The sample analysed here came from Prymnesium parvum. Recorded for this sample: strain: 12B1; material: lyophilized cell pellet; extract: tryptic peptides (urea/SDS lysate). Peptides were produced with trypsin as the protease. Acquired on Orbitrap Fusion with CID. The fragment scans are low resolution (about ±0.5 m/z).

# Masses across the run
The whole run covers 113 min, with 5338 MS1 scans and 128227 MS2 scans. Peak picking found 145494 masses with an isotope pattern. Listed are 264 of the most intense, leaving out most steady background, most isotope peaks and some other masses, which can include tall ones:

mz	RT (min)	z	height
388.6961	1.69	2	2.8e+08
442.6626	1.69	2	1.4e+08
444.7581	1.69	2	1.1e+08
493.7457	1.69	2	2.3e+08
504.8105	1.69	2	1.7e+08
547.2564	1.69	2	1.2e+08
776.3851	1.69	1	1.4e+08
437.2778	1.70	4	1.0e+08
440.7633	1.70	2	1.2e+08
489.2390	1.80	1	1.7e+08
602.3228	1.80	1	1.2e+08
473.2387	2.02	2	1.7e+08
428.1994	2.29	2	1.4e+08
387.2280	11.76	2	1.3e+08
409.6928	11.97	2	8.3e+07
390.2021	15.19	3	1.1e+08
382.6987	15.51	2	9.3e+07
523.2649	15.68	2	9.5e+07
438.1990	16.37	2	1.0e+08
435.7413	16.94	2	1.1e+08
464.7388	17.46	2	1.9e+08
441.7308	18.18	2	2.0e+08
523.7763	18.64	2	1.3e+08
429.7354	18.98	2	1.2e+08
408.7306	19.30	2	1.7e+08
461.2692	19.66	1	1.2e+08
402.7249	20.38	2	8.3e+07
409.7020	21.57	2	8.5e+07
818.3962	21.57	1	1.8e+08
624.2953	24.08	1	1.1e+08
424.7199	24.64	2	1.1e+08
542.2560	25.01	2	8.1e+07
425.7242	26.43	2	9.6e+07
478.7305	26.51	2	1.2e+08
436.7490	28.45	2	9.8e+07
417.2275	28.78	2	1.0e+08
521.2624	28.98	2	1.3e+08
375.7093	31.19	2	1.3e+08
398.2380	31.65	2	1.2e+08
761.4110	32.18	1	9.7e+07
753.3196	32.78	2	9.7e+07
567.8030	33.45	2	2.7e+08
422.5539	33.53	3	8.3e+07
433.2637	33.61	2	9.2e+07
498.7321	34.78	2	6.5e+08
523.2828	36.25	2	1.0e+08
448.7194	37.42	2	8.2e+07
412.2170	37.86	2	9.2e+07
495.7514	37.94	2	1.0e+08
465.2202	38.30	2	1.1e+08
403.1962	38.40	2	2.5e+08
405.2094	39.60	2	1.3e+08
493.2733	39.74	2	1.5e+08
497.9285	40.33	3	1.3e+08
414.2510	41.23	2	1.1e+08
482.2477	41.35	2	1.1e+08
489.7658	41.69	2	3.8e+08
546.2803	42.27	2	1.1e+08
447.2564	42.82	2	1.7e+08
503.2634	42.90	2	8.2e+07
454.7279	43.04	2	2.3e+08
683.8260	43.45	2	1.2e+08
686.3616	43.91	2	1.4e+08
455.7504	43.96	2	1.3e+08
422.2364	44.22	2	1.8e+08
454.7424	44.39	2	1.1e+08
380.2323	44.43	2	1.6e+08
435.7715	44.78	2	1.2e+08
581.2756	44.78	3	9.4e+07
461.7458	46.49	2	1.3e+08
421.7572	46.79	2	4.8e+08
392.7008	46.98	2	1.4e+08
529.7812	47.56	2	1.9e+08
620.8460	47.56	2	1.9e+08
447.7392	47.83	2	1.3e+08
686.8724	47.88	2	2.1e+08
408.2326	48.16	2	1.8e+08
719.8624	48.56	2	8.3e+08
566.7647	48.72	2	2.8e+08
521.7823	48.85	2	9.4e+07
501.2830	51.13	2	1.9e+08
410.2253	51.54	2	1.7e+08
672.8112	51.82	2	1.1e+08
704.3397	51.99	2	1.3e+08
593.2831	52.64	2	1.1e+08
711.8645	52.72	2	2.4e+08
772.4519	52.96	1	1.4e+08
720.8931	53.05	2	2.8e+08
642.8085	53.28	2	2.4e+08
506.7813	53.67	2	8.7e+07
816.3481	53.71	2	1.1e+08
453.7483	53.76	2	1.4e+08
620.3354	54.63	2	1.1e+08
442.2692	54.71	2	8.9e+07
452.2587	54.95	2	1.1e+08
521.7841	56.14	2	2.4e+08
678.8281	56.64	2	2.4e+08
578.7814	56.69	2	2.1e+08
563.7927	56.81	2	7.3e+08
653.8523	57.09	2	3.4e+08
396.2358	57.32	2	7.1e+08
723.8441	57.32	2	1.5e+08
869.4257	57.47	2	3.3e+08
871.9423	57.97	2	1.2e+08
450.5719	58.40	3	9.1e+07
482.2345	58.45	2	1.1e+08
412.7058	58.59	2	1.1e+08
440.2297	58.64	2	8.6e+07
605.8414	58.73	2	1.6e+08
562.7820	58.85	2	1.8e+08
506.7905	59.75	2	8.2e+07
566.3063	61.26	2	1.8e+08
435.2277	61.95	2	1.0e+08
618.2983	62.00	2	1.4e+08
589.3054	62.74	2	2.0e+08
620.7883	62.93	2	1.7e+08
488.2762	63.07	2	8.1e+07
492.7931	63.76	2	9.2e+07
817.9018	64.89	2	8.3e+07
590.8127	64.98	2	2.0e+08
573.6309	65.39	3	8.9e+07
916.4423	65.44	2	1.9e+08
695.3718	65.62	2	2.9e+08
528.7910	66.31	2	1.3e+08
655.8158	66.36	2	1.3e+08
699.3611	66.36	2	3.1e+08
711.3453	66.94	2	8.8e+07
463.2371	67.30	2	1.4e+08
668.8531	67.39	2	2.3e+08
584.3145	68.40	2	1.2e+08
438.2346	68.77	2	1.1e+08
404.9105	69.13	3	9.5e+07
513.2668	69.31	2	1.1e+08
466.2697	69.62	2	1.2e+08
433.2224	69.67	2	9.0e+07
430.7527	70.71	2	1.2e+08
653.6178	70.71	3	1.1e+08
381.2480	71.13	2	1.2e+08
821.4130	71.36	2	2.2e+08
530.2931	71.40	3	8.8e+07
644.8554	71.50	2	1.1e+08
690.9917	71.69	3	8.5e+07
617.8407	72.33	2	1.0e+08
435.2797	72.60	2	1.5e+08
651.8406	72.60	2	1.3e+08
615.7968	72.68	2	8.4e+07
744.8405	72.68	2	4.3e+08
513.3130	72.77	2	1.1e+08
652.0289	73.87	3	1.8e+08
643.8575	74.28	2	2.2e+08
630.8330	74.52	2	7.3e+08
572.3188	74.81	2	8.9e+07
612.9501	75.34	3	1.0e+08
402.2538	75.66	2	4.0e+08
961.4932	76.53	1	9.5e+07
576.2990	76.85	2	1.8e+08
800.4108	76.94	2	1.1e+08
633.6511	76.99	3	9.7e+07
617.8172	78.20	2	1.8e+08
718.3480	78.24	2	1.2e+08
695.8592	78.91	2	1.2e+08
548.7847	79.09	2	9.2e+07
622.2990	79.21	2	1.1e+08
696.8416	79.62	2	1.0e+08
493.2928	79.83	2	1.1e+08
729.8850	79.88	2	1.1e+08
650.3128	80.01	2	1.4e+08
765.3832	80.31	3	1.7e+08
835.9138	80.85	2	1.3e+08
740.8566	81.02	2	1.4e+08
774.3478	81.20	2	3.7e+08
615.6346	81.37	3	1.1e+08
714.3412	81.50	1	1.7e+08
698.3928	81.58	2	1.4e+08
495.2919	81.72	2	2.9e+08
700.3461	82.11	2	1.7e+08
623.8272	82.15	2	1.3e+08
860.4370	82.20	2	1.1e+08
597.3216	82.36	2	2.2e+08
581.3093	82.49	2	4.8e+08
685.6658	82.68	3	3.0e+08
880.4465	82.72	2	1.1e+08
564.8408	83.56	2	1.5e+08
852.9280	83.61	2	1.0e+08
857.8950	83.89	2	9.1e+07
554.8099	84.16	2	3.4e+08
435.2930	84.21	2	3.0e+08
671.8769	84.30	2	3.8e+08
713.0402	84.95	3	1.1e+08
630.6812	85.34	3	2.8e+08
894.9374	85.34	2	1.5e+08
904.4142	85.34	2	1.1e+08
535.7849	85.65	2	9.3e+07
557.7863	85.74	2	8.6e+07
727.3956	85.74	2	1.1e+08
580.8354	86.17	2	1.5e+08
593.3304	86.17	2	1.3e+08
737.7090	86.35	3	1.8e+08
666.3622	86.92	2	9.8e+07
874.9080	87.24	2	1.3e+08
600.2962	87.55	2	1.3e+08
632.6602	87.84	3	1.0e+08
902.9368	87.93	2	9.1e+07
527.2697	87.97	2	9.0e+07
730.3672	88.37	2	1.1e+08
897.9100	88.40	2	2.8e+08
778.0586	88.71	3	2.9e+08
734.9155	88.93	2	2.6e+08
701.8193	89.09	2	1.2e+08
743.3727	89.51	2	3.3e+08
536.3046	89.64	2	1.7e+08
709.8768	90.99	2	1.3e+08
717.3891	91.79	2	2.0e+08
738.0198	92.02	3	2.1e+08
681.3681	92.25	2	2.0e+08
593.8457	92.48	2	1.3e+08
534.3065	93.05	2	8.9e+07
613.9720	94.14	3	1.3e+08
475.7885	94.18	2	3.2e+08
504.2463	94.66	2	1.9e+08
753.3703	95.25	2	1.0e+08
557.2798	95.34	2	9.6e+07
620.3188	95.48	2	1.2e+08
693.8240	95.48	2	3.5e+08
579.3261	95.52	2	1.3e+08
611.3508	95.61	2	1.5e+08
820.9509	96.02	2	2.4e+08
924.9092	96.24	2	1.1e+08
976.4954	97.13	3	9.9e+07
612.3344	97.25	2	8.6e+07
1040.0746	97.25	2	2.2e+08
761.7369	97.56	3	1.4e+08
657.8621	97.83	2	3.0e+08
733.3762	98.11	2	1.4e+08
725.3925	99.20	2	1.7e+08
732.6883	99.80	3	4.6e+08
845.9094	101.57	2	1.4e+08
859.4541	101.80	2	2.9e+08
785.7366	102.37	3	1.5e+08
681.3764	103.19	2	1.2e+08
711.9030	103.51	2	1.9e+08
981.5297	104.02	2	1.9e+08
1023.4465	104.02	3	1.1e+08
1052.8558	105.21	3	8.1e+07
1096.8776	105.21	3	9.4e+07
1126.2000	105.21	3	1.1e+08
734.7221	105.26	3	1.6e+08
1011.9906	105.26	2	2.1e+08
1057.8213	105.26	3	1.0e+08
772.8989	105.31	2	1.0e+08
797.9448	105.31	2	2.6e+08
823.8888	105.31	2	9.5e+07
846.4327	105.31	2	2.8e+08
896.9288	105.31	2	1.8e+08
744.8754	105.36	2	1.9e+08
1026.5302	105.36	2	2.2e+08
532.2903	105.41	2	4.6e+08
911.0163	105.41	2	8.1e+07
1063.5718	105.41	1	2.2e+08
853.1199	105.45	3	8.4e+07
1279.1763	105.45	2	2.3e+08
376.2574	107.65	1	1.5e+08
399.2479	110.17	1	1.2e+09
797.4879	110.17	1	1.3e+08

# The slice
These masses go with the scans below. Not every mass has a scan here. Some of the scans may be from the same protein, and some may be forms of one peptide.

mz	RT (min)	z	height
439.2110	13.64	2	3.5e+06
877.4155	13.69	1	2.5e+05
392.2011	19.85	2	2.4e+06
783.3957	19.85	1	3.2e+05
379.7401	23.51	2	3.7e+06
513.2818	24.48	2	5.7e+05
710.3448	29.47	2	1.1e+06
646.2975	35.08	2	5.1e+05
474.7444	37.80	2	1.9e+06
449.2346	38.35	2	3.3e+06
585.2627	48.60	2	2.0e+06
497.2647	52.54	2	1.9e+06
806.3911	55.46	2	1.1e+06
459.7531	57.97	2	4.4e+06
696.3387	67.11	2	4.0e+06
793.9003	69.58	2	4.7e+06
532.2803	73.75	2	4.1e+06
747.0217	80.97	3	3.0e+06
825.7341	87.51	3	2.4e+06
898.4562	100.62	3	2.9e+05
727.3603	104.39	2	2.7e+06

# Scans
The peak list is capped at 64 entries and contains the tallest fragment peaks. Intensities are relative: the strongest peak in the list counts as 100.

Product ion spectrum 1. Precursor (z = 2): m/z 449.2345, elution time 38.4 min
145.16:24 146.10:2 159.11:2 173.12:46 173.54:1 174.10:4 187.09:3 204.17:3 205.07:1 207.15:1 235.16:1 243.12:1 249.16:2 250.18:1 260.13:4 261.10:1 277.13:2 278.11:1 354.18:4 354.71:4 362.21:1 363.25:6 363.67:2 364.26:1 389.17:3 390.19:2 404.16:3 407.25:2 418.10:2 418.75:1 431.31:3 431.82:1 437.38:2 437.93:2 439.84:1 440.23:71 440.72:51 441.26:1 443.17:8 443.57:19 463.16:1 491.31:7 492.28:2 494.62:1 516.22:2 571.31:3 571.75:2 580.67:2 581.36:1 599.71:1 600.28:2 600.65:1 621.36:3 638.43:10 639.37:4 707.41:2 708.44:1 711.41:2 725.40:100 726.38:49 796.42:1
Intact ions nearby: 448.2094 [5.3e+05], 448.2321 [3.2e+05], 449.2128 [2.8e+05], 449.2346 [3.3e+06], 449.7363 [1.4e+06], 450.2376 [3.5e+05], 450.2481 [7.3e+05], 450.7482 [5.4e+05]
Annotated peaks: y2 +GK at 204.17, y4 +SI at 404.16, y5 +S at 491.31, y6 +F at 638.43, y7 +S at 725.40, y7 2+ at 363.25, b2 +TA at 173.12, b3 +S at 260.13, y2-NH3 at 187.09, y6-NH3 at 621.36, y7-H2O at 707.41, y7-H2O 2+ at 354.18, b4-H2O at 389.17, a2 at 145.16, precursor-H2O 2+ at 440.23, y5 M+1 at 492.28, y6 M+1 at 639.37, y7 M+1 at 726.38
Suggested sequence: TASFSSIGK [secure]

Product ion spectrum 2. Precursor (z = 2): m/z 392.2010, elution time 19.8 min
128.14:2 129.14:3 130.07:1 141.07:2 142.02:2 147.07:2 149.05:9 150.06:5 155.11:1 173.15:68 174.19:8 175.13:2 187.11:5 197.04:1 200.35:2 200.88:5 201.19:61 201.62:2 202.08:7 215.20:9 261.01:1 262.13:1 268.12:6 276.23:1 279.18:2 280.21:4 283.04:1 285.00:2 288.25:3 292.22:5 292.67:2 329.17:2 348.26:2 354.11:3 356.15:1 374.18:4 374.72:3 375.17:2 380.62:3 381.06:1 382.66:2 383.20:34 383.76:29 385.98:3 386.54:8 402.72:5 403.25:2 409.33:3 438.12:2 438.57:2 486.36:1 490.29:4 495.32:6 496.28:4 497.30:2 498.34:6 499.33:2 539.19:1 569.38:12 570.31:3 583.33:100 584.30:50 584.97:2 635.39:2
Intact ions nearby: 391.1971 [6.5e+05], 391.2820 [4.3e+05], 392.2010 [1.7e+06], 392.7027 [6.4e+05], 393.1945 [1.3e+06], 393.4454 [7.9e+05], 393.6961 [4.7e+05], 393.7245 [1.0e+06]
Annotated peaks: y1 +R at 175.13, y3 +FS at 409.33, y5 +SS at 583.33, b2 +TV at 201.19, b3 +S at 288.25, a2 at 173.15, precursor-H2O 2+ at 383.20, y5 M+1 at 584.30
Suggested sequence: TVSSFSR [probable]

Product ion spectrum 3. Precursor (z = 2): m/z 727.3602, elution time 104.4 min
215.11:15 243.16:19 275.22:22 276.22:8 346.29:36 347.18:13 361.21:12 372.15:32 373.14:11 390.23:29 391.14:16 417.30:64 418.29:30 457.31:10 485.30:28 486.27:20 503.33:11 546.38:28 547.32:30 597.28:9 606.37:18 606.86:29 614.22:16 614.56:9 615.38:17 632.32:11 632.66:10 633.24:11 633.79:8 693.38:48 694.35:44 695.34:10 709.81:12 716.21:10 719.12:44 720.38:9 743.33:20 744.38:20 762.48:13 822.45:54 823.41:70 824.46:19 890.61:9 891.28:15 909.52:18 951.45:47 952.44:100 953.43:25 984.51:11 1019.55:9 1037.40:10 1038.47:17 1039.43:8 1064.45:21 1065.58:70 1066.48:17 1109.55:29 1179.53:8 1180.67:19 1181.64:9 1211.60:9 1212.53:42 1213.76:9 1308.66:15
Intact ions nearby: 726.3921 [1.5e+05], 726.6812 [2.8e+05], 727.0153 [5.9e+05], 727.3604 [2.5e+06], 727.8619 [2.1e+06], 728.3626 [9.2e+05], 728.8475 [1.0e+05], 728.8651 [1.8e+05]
Annotated peaks: y2 +QK at 275.22, y3 +A at 346.29, y4 +A at 417.30, y5 +E at 546.38, y6 +F at 693.38, y7 +E at 822.45, y8 +E at 951.45, y9 +L at 1064.45, y10 +F at 1211.60, y10 2+ at 606.37, b2 +EL at 243.16, b3 +F at 390.23, b4 +L at 503.33, b5 +E at 632.32, b8 +EFE at 1037.40, b10 +AA at 1179.53, b3-H2O at 372.15, b4-H2O at 485.30, b6-H2O at 743.33, b8-H2O at 1019.55, a2 at 215.11, b3-H2O M+1 at 373.14
Suggested sequence: ELFLEEFEAAQK [secure]

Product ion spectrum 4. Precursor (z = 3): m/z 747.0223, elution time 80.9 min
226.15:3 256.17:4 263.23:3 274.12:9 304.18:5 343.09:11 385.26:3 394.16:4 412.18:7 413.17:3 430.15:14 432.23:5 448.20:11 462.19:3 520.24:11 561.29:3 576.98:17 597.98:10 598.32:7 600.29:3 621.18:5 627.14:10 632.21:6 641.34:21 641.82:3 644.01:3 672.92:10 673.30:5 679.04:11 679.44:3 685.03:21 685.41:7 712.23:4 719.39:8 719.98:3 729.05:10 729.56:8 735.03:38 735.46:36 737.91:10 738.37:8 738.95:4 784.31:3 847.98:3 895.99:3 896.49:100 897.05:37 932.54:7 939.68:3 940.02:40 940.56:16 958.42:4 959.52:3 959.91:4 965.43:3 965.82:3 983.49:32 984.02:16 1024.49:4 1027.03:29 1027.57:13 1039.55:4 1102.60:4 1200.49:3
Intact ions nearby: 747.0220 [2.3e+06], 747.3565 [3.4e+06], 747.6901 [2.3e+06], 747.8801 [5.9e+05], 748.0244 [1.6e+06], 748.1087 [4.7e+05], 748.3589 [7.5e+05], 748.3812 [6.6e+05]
Annotated peaks: y4 at 462.19, y9 at 1039.55, y9 2+ at 520.24, y10 2+ +I at 576.98, y11 2+ +E at 641.34, y13 2+ +GV at 719.39, y15 2+ +QE at 847.98, y16 2+ +P at 896.49, y16 3+ at 597.98, y17 2+ +S at 940.02, y17 3+ at 627.14, y19 2+ +SS at 1027.03, y19 3+ at 685.03, b5 at 448.20, b7 +PQ at 673.30, b10 +EGV at 958.42, b12 +EI at 1200.49, b4-H2O at 343.09, y2 or b3 at 274.12, b5-H2O or b9 2+ at 430.15, y18 2+ or b19 2+ at 983.49
Suggested sequence: DASSSPQEGVEIPLHETMGVR [secure]

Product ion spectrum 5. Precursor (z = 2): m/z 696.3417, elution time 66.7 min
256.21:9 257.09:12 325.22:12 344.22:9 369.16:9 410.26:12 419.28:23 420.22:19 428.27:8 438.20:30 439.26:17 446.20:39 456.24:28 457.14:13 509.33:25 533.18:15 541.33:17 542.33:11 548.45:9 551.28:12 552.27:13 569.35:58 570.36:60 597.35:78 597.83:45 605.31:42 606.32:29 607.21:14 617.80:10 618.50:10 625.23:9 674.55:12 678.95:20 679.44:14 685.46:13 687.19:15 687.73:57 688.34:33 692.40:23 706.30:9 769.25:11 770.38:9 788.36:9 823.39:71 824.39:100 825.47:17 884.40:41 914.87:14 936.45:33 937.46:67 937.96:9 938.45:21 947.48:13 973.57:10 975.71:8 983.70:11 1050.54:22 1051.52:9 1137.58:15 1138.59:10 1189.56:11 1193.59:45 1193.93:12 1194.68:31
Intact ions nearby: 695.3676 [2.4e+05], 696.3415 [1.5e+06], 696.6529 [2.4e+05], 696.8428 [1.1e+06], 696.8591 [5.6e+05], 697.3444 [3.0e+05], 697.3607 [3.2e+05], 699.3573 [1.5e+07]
Annotated peaks: y5 at 419.28, y7 +GE at 605.31, y8 +S at 692.40, y9 +M at 823.39, y10 +I at 936.45, b3 +SPA at 256.21, b5 +SL at 456.24, b6 +I at 569.35, b10 at 973.57, y3-H2O at 257.09, y13-H2O at 1189.56, b4-H2O at 325.22, b5-H2O at 438.20, b6-H2O at 551.28, a5 at 428.27, a6 at 541.33, precursor-H2O 2+ at 687.73
Suggested sequence: SPASLIMSGESGAGK [secure]

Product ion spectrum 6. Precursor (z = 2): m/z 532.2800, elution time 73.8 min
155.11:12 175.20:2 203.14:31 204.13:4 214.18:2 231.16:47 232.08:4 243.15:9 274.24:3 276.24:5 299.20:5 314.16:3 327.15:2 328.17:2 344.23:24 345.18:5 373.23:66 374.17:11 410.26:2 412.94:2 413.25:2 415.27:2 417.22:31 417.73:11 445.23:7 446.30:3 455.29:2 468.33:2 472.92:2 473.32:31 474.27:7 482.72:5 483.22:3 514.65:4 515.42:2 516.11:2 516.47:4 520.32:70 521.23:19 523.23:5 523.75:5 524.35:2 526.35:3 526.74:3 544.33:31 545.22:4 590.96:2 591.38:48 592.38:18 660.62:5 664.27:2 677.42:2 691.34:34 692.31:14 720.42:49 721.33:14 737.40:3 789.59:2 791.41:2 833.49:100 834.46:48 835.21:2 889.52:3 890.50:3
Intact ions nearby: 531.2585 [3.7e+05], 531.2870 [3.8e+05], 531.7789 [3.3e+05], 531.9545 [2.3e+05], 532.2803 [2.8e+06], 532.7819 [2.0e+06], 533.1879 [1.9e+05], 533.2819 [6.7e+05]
Annotated peaks: y1 +R at 175.20, y2 +T at 276.24, y3 +P at 373.23, y4 +F at 520.32, y5 +A at 591.38, y6 +E at 720.42, y7 +L at 833.49, y7 2+ at 417.22, b2 +VM at 231.16, b3 +L at 344.23, b4 +E at 473.32, b5 +A at 544.33, b6 +F at 691.34, b8 +PT at 889.52, b4-H2O at 455.29, b5-H2O at 526.35, a2 at 203.14, y3 M+1 at 374.17, b4 M+1 at 474.27, y4 M+1 at 521.23, b5 M+1 at 545.22, y5 M+1 at 592.38, b6 M+1 at 692.31, y6 M+1 at 721.33, y7 M+1 at 834.46
Suggested sequence: VMLEAFPTR [secure]

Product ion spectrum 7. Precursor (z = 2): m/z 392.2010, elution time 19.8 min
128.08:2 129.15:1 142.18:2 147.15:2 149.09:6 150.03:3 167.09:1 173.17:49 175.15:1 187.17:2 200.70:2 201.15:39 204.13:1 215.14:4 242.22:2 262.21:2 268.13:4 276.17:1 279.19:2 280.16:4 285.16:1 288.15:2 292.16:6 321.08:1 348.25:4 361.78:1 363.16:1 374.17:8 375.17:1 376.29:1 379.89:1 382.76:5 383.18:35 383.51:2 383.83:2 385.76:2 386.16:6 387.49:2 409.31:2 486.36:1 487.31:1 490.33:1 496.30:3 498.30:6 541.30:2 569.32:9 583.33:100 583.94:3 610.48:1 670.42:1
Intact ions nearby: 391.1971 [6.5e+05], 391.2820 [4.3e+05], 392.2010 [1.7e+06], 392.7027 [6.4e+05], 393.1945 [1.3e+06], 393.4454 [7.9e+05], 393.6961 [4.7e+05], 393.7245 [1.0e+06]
Annotated peaks: y2 +SR at 262.21, y4 +SF at 496.30, y5 +S at 583.33, y5 2+ at 292.16, b2 +TV at 201.15, a2 at 173.17, precursor-H2O 2+ at 383.18
Suggested sequence: TVSSFSR [probable]

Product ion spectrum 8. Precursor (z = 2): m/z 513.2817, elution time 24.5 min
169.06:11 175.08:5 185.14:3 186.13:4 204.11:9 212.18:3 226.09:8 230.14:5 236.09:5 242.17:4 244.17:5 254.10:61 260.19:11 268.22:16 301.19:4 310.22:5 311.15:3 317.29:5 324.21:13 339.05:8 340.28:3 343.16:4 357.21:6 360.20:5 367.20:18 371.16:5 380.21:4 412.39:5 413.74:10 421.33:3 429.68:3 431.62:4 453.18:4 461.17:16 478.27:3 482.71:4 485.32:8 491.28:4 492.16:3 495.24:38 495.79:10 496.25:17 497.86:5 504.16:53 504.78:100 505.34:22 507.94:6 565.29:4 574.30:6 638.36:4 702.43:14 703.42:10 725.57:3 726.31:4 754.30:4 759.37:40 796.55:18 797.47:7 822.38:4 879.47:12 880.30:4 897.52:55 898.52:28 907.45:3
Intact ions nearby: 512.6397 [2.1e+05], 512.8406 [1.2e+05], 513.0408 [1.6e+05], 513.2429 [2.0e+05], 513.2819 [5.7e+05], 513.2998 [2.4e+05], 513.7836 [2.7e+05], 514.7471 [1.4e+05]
Against scan 1, the neutral mass is about 128.09 Da heavier. The peaks in common include scan 1's y2, y5 and y6. Moved by the same mass: scan 1's b2 to 301.19 (b3 here).
Annotated peaks: y2 +GK at 204.11, y3 +I at 317.29, y5 +SS at 491.28, y6 +F at 638.36, y8 +AS at 796.55, y9 +T at 897.52, b2 +KT at 230.14, b3 +A at 301.19, b5 2+ +SF at 268.22, b8 +SSI at 822.38, b9 +G at 879.47, y2-H2O at 186.13, b2-H2O at 212.18, b4-NH3 at 371.16, a4 at 360.20, precursor-H2O 2+ at 504.78, y8 M+1 at 797.47, b9 M+1 at 880.30, y9 M+1 at 898.52
Suggested sequence: KTASFSSIGK [secure]

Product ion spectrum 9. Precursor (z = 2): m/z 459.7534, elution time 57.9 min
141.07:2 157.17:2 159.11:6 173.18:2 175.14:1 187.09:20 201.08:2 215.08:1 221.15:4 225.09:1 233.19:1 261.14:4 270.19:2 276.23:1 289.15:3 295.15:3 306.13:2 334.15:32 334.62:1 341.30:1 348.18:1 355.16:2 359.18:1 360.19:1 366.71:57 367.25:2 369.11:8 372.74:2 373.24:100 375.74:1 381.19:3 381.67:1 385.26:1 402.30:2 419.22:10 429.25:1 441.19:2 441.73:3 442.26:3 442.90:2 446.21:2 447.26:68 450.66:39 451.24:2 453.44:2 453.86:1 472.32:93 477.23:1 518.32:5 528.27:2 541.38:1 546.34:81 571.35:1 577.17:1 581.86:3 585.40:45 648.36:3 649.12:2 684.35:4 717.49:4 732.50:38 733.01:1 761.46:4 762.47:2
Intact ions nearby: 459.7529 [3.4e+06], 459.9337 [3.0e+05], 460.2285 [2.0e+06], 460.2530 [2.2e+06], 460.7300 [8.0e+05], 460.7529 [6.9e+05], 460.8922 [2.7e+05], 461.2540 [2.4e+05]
Annotated peaks: y3 +PTR at 373.24, y4 +V at 472.32, y5 +I at 585.40, y6 +F at 732.50, y6 2+ at 366.71, b2 +GE at 187.09, b3 +F at 334.15, b4 +I at 447.26, b5 +V at 546.34, y3-H2O at 355.16, b5-H2O at 528.27, a2 at 159.11, a3 at 306.13, a4 at 419.22, a5 at 518.32, precursor-H2O 2+ at 450.66
Suggested sequence: GEFIVPTR [secure]

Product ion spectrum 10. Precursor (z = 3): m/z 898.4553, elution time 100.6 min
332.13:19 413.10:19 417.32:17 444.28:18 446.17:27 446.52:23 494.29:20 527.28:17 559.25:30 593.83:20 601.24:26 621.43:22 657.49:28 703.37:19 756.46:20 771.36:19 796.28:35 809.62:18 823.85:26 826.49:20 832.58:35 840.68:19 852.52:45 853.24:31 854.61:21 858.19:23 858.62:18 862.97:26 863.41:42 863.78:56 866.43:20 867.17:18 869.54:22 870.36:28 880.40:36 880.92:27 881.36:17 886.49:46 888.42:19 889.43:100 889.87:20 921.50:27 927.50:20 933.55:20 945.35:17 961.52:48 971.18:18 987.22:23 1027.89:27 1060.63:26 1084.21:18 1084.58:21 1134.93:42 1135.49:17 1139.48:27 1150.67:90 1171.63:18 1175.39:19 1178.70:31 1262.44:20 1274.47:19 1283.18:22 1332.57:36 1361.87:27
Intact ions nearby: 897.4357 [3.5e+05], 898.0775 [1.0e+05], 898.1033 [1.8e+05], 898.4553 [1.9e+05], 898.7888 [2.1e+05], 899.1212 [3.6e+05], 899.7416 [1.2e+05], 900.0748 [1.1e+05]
Annotated peaks: y4 at 446.17, y6 +EK at 703.37, y7 +E at 832.58, y8 +E at 961.52, y12 at 1332.57, y15 2+ +C(cam)IV at 853.24, y16 2+ +H at 921.50, y17 2+ +V at 971.18, y18 2+ +N at 1027.89, y19 2+ +L at 1084.58, y20 2+ +T at 1134.93, y21 2+ +S at 1178.70, b8 at 852.52, b12 at 1361.87, b16 2+ at 867.17, b23 2+ at 1274.47, y3-NH3 at 332.13, b6-H2O at 621.43, b16-H2O 2+ at 858.19, b18-H2O 2+ at 987.22, y9 or b19 2+ at 1060.63
Suggested sequence: (pyro)-QLLSTLNVHC(cam)IVASNVEEEKPMAK [secure]

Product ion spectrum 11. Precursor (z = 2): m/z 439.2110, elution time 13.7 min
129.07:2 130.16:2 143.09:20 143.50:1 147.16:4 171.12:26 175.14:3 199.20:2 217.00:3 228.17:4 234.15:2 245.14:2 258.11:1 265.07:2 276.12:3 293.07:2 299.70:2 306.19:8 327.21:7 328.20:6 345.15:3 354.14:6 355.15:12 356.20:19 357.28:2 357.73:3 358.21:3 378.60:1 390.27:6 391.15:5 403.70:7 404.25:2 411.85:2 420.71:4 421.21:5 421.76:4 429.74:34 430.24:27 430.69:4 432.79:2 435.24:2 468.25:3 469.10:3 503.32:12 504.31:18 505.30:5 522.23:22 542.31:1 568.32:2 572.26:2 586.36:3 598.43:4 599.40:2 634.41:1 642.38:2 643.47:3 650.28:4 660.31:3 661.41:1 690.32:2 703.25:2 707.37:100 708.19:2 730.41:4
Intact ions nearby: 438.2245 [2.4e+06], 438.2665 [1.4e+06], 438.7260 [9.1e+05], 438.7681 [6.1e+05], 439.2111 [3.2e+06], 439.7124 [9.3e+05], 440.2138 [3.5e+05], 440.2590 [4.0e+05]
Annotated peaks: y1 +R at 175.14, y2 +M at 306.19, y3 +E at 435.24, y4 +S at 522.23, y5 +Q at 650.28, y6 +G at 707.37, y6 2+ at 354.14, y7 2+ +V at 403.70, b2 +AV at 171.12, b3 +G at 228.17, b4 +Q at 356.20, b6 +SE at 572.26, y4-H2O at 504.31, y6-NH3 at 690.32, a2 at 143.09, precursor-H2O 2+ at 429.74, b4 M+1 at 357.28, y6 M+1 at 708.19
Suggested sequence: AVGQSEMR [secure]

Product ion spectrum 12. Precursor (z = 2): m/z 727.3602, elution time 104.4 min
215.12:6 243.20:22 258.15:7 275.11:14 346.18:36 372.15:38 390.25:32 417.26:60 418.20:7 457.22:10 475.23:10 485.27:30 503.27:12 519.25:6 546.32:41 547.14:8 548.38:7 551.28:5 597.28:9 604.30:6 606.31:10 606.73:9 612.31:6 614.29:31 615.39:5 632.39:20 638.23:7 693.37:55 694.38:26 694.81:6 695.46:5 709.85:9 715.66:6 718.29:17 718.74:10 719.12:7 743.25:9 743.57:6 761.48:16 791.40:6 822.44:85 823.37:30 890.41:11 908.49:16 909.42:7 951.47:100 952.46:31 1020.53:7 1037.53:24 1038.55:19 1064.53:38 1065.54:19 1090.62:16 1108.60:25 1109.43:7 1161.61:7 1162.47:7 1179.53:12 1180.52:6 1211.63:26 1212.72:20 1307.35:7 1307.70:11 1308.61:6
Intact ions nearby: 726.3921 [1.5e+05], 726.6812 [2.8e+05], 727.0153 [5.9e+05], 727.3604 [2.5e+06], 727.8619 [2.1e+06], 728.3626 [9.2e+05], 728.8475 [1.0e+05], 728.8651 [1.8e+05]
Same precursor as scan 3 and at about the same time. Shared peaks include that scan's y4, y5, y6, y7, y8, y9, y10 and y10 2+.
Annotated peaks: y2 +QK at 275.11, y3 +A at 346.18, y4 +A at 417.26, y5 +E at 546.32, y6 +F at 693.37, y7 +E at 822.44, y8 +E at 951.47, y9 +L at 1064.53, y10 +F at 1211.63, y10 2+ at 606.31, b2 +EL at 243.20, b3 +F at 390.25, b4 +L at 503.27, b5 +E at 632.39, b6 +E at 761.48, b7 +F at 908.49, b8 +E at 1037.53, b9 +A at 1108.60, b10 +A at 1179.53, b11 +Q at 1307.70, y2-NH3 at 258.15, b3-H2O at 372.15, b4-H2O at 485.27, b5-H2O at 614.29, b7-H2O at 890.41, b8-NH3 at 1020.53, b9-H2O at 1090.62, b10-H2O at 1161.61, a2 at 215.12, a4 at 475.23, a5 at 604.30, precursor-H2O 2+ at 718.29, y4 M+1 at 418.20, y5 M+1 at 547.14, b5-H2O M+1 at 615.39, y6 M+1 at 694.38, y7 M+1 at 823.37, b7 M+1 at 909.42, y8 M+1 at 952.46, b8 M+1 at 1038.55, y9 M+1 at 1065.54, b9 M+1 at 1109.43, b10 M+1 at 1180.52, y10 M+1 at 1212.72, b11 M+1 at 1308.61
Suggested sequence: ELFLEEFEAAQK [secure]

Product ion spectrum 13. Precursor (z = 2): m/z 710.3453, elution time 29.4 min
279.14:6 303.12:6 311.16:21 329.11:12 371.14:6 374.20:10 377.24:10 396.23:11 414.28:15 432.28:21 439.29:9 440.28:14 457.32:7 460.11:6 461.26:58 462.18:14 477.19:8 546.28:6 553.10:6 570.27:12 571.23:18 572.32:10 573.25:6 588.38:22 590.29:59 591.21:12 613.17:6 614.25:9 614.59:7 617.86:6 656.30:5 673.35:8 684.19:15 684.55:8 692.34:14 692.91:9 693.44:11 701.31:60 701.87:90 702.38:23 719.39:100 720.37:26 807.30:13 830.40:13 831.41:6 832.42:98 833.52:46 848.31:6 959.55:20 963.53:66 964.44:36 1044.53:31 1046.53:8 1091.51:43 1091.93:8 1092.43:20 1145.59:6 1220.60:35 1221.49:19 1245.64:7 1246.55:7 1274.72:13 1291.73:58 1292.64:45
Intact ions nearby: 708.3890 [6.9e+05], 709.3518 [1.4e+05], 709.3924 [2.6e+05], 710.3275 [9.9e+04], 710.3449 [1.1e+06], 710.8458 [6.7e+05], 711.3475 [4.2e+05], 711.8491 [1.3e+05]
Annotated peaks: y2 +QR at 303.12, y3 +A at 374.20, y4 +S at 461.26, y5 +E at 590.29, y6 +E at 719.39, y7 +I at 832.42, y8 +M at 963.53, y9 +Q at 1091.51, y9 2+ at 546.28, y10 +E at 1220.60, y11 +A at 1291.73, b3 +KAE at 329.11, b4 +Q at 457.32, b5 +M at 588.38, b7 +IE at 830.40, b8 +E at 959.55, b9 +S at 1046.53, b11 +AQ at 1245.64, b3-H2O at 311.16, b4-H2O at 439.29, b4-NH3 at 440.28, b5-H2O at 570.27, b5-NH3 at 571.23, y4 M+1 at 462.18, y5 M+1 at 591.21, y6 M+1 at 720.37, b7 M+1 at 831.41, y7 M+1 at 833.52, y8 M+1 at 964.44, y10 M+1 at 1221.49, y11 M+1 at 1292.64
Suggested sequence: KAEQMIEESAQR [secure]

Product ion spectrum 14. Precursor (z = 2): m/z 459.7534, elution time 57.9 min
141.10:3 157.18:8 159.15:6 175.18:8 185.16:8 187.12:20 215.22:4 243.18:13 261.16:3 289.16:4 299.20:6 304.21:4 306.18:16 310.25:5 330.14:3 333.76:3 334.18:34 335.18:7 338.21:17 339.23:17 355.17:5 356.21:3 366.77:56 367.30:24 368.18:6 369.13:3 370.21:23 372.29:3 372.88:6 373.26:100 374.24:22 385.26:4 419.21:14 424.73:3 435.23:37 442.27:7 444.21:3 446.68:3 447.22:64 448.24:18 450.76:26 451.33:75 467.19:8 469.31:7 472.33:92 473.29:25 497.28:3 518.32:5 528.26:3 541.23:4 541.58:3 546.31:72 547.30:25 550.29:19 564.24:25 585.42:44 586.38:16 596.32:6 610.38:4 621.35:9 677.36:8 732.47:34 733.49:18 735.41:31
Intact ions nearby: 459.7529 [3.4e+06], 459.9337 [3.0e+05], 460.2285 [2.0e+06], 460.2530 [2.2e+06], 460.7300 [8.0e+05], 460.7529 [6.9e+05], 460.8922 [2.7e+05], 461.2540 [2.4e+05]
Same precursor as scan 9 and at about the same time. Recurring here: scan 9's b3, b4, b5, y3, y4, y5, y6 and y6 2+.
Annotated peaks: y1 +R at 175.18, y3 +PT at 373.26, y4 +V at 472.33, y5 +I at 585.42, y6 +F at 732.47, y6 2+ at 366.77, b2 +GE at 187.12, b3 +F at 334.18, b4 +I at 447.22, b5 +V at 546.31, y1-H2O at 157.18, y3-H2O at 355.17, b5-H2O at 528.26, a2 at 159.15, a3 at 306.18, a5 at 518.32, precursor-H2O 2+ at 450.76, y3 M+1 at 374.24, b4 M+1 at 448.24, y4 M+1 at 473.29, b5 M+1 at 547.30, y5 M+1 at 586.38, y6 M+1 at 733.49
Suggested sequence: GEFIVPTR [secure]

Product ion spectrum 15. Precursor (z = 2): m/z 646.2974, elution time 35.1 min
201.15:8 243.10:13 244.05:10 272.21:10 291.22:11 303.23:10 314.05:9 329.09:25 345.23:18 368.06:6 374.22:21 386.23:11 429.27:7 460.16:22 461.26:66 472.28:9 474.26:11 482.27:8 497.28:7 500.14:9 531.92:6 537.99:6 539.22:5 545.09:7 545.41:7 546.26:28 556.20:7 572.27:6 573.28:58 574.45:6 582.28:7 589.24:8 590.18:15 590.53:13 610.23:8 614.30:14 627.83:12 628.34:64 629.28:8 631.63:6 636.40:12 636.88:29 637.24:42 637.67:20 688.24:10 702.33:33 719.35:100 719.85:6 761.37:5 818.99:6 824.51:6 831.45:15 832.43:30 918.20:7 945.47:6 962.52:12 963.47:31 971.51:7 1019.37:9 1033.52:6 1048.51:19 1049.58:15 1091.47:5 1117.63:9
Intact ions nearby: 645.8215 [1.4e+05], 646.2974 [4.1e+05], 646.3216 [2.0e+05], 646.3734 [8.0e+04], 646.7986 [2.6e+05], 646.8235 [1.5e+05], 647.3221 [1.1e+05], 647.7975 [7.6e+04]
Against scan 13, this peptide measures about 128.10 Da lighter. Recurring here: scan 13's y3, y4, y5, y6, y7, y8, y9 and y9 2+. Shifted by that mass: that scan's b3 to 201.15 (b2 here), b4 to 329.09 (b3 here), b5 to 460.16 (b4 here), b7 to 702.33 (b6 here), b8 to 831.45 (b7 here).
Annotated peaks: y2 +QR at 303.23, y3 +A at 374.22, y4 +S at 461.26, y5 +E at 590.18, y6 +E at 719.35, y7 +I at 832.43, y8 +M at 963.47, y8 2+ at 482.27, y9 +Q at 1091.47, y9 2+ at 546.26, b2 +AE at 201.15, b3 +Q at 329.09, b4 +M at 460.16, b5 +I at 573.28, b6 +E at 702.33, b7 +E at 831.45, b10 +SAQ at 1117.63, y5-H2O at 572.27, y8-H2O at 945.47, b5-NH3 at 556.20, b9-H2O at 971.51, precursor-H2O 2+ at 637.24, b5 M+1 at 574.45
Suggested sequence: AEQMIEESAQR [secure]

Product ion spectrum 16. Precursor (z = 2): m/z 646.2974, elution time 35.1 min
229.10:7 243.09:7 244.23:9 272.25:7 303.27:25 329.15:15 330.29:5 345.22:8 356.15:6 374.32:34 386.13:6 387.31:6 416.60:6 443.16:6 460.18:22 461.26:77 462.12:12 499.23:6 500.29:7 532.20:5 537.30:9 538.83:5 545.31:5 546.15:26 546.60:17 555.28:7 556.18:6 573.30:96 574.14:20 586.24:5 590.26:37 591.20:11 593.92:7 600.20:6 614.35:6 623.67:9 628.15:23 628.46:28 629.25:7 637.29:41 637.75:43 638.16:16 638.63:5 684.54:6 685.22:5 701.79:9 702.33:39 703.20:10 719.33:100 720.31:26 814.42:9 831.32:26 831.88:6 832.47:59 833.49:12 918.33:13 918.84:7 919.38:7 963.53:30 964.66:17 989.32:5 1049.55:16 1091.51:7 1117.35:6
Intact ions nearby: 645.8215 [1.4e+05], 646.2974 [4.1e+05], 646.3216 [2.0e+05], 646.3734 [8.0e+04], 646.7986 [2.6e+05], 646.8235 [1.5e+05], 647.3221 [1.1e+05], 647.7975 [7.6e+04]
The same precursor as scan 15 and at about the same time. Shared peaks include that scan's y3, y4, y5, y6, y7, y8, y9 and y9 2+.
Annotated peaks: y2 +QR at 303.27, y3 +A at 374.32, y4 +S at 461.26, y5 +E at 590.26, y6 +E at 719.33, y7 +I at 832.47, y8 +M at 963.53, y9 +Q at 1091.51, y9 2+ at 546.60, b3 +AEQ at 329.15, b4 +M at 460.18, b5 +I at 573.30, b6 +E at 702.33, b7 +E at 831.32, b8 +S at 918.33, b9 +A at 989.32, b10 +Q at 1117.35, y3-H2O at 356.15, y9-H2O 2+ at 537.30, b4-NH3 at 443.16, b5-H2O at 555.28, b6-NH3 at 685.22, a5 at 545.31, y7-H2O or b7-NH3 at 814.42, precursor-H2O 2+ at 637.29, y4 M+1 at 462.12, b5 M+1 at 574.14, y5 M+1 at 591.20, b6 M+1 at 703.20, y6 M+1 at 720.31, y7 M+1 at 833.49, y8 M+1 at 964.66
Suggested sequence: AEQMIEESAQR [secure]

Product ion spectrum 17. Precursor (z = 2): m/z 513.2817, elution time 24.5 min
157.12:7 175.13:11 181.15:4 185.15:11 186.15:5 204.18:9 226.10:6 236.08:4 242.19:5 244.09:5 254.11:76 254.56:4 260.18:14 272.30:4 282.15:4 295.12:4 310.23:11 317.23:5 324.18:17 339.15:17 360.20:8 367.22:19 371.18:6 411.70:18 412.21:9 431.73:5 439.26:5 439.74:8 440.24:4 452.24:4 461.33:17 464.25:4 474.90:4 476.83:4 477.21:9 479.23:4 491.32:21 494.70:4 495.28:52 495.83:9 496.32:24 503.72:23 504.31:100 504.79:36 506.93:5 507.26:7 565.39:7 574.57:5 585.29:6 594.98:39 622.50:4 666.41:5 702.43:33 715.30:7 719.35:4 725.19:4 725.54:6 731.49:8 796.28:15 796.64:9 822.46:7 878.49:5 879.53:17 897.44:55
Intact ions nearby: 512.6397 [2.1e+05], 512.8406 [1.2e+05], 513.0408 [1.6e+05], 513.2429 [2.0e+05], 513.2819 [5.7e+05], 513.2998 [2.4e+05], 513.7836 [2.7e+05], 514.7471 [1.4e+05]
Same precursor as scan 8 and at about the same time. The peaks in common include that scan's b8, b9, y2, y3, y5, y8 and y9.
Annotated peaks: y2 +GK at 204.18, y3 +I at 317.23, y5 +SS at 491.32, y7 +SF at 725.54, y8 +A at 796.28, y9 +T at 897.44, b6 at 622.50, b8 +SI at 822.46, b9 +G at 879.53, b4-NH3 at 371.18, a4 at 360.20, precursor-H2O 2+ at 504.31
Suggested sequence: KTASFSSIGK [secure]

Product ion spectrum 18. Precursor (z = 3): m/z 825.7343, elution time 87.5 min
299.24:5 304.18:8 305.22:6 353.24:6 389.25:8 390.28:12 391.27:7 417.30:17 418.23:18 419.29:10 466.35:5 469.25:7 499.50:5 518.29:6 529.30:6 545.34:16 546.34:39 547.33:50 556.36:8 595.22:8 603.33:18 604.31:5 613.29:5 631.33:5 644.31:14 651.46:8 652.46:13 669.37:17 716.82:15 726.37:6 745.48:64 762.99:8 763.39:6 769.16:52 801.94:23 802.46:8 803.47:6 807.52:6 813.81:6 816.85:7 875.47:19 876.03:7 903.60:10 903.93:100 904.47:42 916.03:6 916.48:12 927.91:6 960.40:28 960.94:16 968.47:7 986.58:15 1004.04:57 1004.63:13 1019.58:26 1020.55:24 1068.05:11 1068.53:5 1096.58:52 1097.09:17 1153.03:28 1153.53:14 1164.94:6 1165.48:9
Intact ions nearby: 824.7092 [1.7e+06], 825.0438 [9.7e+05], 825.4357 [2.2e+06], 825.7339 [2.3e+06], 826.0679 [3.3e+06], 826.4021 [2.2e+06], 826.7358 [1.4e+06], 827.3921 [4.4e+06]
Annotated peaks: y13 2+ at 745.48, y14 2+ +I at 801.94, y15 2+ +F at 875.47, y16 2+ +G at 903.93, y16 3+ at 603.33, y17 2+ +L at 960.40, y18 2+ +S at 1004.04, y19 2+ +Q at 1068.05, y20 2+ +G at 1096.58, y21 2+ +L at 1153.03, y21 3+ at 769.16, b5 at 469.25, b6 +S at 556.36, b7 +L at 669.37, b8 +G at 726.37, b10 +FI at 986.58, b22 2+ at 1165.48, b7-H2O at 651.46, b7-NH3 at 652.46, b10-H2O at 968.47
Suggested sequence: AVLGQSLGFIPVEHC(cam)AESSQSMK [secure]

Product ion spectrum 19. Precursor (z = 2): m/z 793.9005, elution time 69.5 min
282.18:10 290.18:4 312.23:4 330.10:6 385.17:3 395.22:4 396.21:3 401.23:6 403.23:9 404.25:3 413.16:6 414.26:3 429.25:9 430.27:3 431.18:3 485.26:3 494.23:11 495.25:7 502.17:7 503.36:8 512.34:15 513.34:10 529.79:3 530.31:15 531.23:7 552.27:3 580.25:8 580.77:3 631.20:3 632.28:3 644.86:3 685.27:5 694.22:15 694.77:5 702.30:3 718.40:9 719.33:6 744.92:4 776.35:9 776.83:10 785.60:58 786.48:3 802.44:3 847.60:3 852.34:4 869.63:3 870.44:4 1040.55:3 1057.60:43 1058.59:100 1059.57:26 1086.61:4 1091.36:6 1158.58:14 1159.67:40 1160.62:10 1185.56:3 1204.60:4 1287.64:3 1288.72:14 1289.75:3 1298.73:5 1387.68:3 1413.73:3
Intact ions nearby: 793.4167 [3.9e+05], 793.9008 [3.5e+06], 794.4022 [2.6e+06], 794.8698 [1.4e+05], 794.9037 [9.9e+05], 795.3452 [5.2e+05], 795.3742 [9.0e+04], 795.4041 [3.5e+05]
Annotated peaks: y2 +DR at 290.18, y3 +L at 403.23, y6 +SEV at 718.40, y7 2+ +A at 395.22, y10 +PNG at 1057.60, y11 +T at 1158.58, y12 +E at 1287.64, y13 2+ +V at 694.22, b4 at 429.25, b5 +T at 530.31, y3-H2O at 385.17, y4-NH3 at 485.26, y10-NH3 at 1040.55, b3-H2O at 282.18, b5-H2O at 512.34, b9-NH3 at 852.34, a4 at 401.23, y3 M+1 at 404.25, b4 M+1 at 430.27
Suggested sequence: VTVETPNGASEVLDR [secure]

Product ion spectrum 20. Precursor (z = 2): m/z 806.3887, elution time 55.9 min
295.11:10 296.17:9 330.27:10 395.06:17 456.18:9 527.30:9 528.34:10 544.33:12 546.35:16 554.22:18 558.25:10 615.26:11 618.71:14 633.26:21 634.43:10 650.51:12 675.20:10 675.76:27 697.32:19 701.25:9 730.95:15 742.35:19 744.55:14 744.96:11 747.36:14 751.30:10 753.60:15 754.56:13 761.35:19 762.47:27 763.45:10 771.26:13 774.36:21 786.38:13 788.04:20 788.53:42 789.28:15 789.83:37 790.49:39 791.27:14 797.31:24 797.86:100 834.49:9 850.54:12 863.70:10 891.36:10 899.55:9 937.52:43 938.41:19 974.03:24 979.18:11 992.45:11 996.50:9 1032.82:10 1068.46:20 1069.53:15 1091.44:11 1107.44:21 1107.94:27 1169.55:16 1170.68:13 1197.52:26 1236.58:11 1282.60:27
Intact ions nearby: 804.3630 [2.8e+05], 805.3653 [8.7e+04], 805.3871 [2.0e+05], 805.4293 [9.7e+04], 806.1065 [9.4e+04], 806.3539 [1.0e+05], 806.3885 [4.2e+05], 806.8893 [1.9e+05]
Annotated peaks: y6 at 790.49, y7 +F at 937.52, y8 +M at 1068.46, y9 +T at 1169.55, y10 +L at 1282.60, b3 +NSQ at 330.27, b5 +LT at 544.33, b6 +M at 675.20, b5-NH3 at 527.30, precursor-H2O 2+ at 797.86, y7 M+1 at 938.41, y8 M+1 at 1069.53, y9 M+1 at 1170.68
Suggested sequence: NSQLTMFTEEQKR [probable]

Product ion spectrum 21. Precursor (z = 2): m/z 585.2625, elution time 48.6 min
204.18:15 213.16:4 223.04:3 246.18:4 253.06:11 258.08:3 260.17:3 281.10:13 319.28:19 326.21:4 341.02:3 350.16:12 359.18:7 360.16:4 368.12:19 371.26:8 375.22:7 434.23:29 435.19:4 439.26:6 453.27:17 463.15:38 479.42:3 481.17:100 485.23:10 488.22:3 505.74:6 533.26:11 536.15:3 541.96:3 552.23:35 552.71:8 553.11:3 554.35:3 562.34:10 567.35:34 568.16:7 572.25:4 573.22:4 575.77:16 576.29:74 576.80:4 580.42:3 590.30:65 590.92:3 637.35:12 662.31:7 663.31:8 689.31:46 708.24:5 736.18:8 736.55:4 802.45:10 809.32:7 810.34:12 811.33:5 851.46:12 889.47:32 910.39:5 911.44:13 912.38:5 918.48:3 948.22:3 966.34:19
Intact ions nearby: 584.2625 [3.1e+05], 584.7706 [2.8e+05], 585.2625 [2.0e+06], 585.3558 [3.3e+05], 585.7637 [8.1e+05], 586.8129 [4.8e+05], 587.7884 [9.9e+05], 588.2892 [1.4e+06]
Annotated peaks: y2 +GK at 204.18, y3 +D at 319.28, y4 +D at 434.23, y5 +V at 533.26, y6 +G at 590.30, y7 +V at 689.31, y8 +L at 802.45, y9 +S at 889.47, b2 +C(pyrocam)H at 281.10, b3 +S at 368.12, b4 +L at 481.17, b6 +VG at 637.35, b8 +VD at 851.46, b9 +D at 966.34, y6-H2O at 572.25, y6-NH3 at 573.22, b3-H2O at 350.16, b4-H2O at 463.15, b5-H2O at 562.34, a2 at 253.06, a4 at 453.27, precursor-H2O 2+ at 576.29, y4 M+1 at 435.19
Suggested sequence: C(pyrocam)HSLVGVDDGK [favoured]

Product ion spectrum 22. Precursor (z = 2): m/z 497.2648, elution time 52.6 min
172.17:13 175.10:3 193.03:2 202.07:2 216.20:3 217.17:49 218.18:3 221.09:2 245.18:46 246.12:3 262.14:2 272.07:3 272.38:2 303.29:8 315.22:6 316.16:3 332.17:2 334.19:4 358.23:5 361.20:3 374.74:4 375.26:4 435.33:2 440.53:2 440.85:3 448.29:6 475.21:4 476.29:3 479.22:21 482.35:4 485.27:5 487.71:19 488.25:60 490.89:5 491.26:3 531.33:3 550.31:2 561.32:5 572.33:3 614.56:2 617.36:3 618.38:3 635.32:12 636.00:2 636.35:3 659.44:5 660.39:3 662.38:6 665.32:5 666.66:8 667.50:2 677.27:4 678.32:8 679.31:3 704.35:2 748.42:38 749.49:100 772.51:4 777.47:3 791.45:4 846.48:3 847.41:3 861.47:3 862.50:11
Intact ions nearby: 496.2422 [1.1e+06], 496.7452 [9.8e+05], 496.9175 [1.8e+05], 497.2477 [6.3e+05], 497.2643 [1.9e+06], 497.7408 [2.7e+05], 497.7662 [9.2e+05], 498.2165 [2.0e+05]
Annotated peaks: y2 +DK at 262.14, y3 +V at 361.20, y4 +S at 448.29, y5 +L at 561.32, y6 +T at 662.38, y7 +S at 749.49, y8 +L at 862.50, b2 +ML at 245.18, b3 +S at 332.17, a2 at 217.17, precursor-H2O 2+ at 488.25
Suggested sequence: MLSTLSVDK [secure]

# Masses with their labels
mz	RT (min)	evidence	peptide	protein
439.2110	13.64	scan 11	AVGQSEMR	Calmodulin (A0AB34JJV4)
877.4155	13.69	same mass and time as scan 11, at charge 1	AVGQSEMR	Calmodulin (A0AB34JJV4)
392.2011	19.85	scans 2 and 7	TVSSFSR	Calmodulin (A0AB34JJV4)
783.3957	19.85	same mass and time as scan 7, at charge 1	TVSSFSR	Calmodulin (A0AB34JJV4)
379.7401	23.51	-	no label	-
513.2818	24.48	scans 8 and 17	KTASFSSIGK	Calmodulin (A0AB34JJV4)
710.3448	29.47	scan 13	KAEQMIEESAQR	Calmodulin (A0AB34JJV4)
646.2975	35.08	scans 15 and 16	AEQMIEESAQR	Calmodulin (A0AB34JJV4)
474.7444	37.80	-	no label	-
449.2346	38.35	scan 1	TASFSSIGK	Calmodulin (A0AB34JJV4)
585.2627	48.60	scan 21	C(pyrocam)HSLVGVDDGK (uncertain)	Calmodulin (A0AB34JJV4), if the peptide is right
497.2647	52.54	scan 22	MLSTLSVDK	Calmodulin (A0AB34JJV4)
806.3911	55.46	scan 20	NSQLTMFTEEQKR	Calmodulin (A0AB34JJV4)
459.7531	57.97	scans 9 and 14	GEFIVPTR	Calmodulin (A0AB34JJV4)
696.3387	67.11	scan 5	SPASLIMSGESGAGK	Calmodulin (A0AB34JJV4)
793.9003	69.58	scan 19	VTVETPNGASEVLDR	Calmodulin (A0AB34JJV4)
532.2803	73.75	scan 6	VMLEAFPTR	Calmodulin (A0AB34JJV4)
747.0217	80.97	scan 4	DASSSPQEGVEIPLHETMGVR	Calmodulin (A0AB34JJV4)
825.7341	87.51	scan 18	AVLGQSLGFIPVEHC(cam)AESSQSMK	Calmodulin (A0AB34JJV4)
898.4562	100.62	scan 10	(pyro)-QLLSTLNVHC(cam)IVASNVEEEKPMAK	Calmodulin (A0AB34JJV4)
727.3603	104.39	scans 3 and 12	ELFLEEFEAAQK	Calmodulin (A0AB34JJV4)

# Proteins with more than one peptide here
- Scans 1, 2, 3, 4, 5, 6, 7, 8, 9, 10, 11, 12, 13, 14, 15, 16, 17, 18, 19, 20 and 22: 16 peptides of Calmodulin (AB1Y20_022751, A0AB34JJV4). These scans cover residues 88-102, 202-216, 328-336, 591-598, 662-673, 676-685, 740-748, 964-975, 1285-1307, 1383-1395, 1441-1472, 1531-1551 and 1645-1651 of its 1780 residues. Scan 21 may belong here too.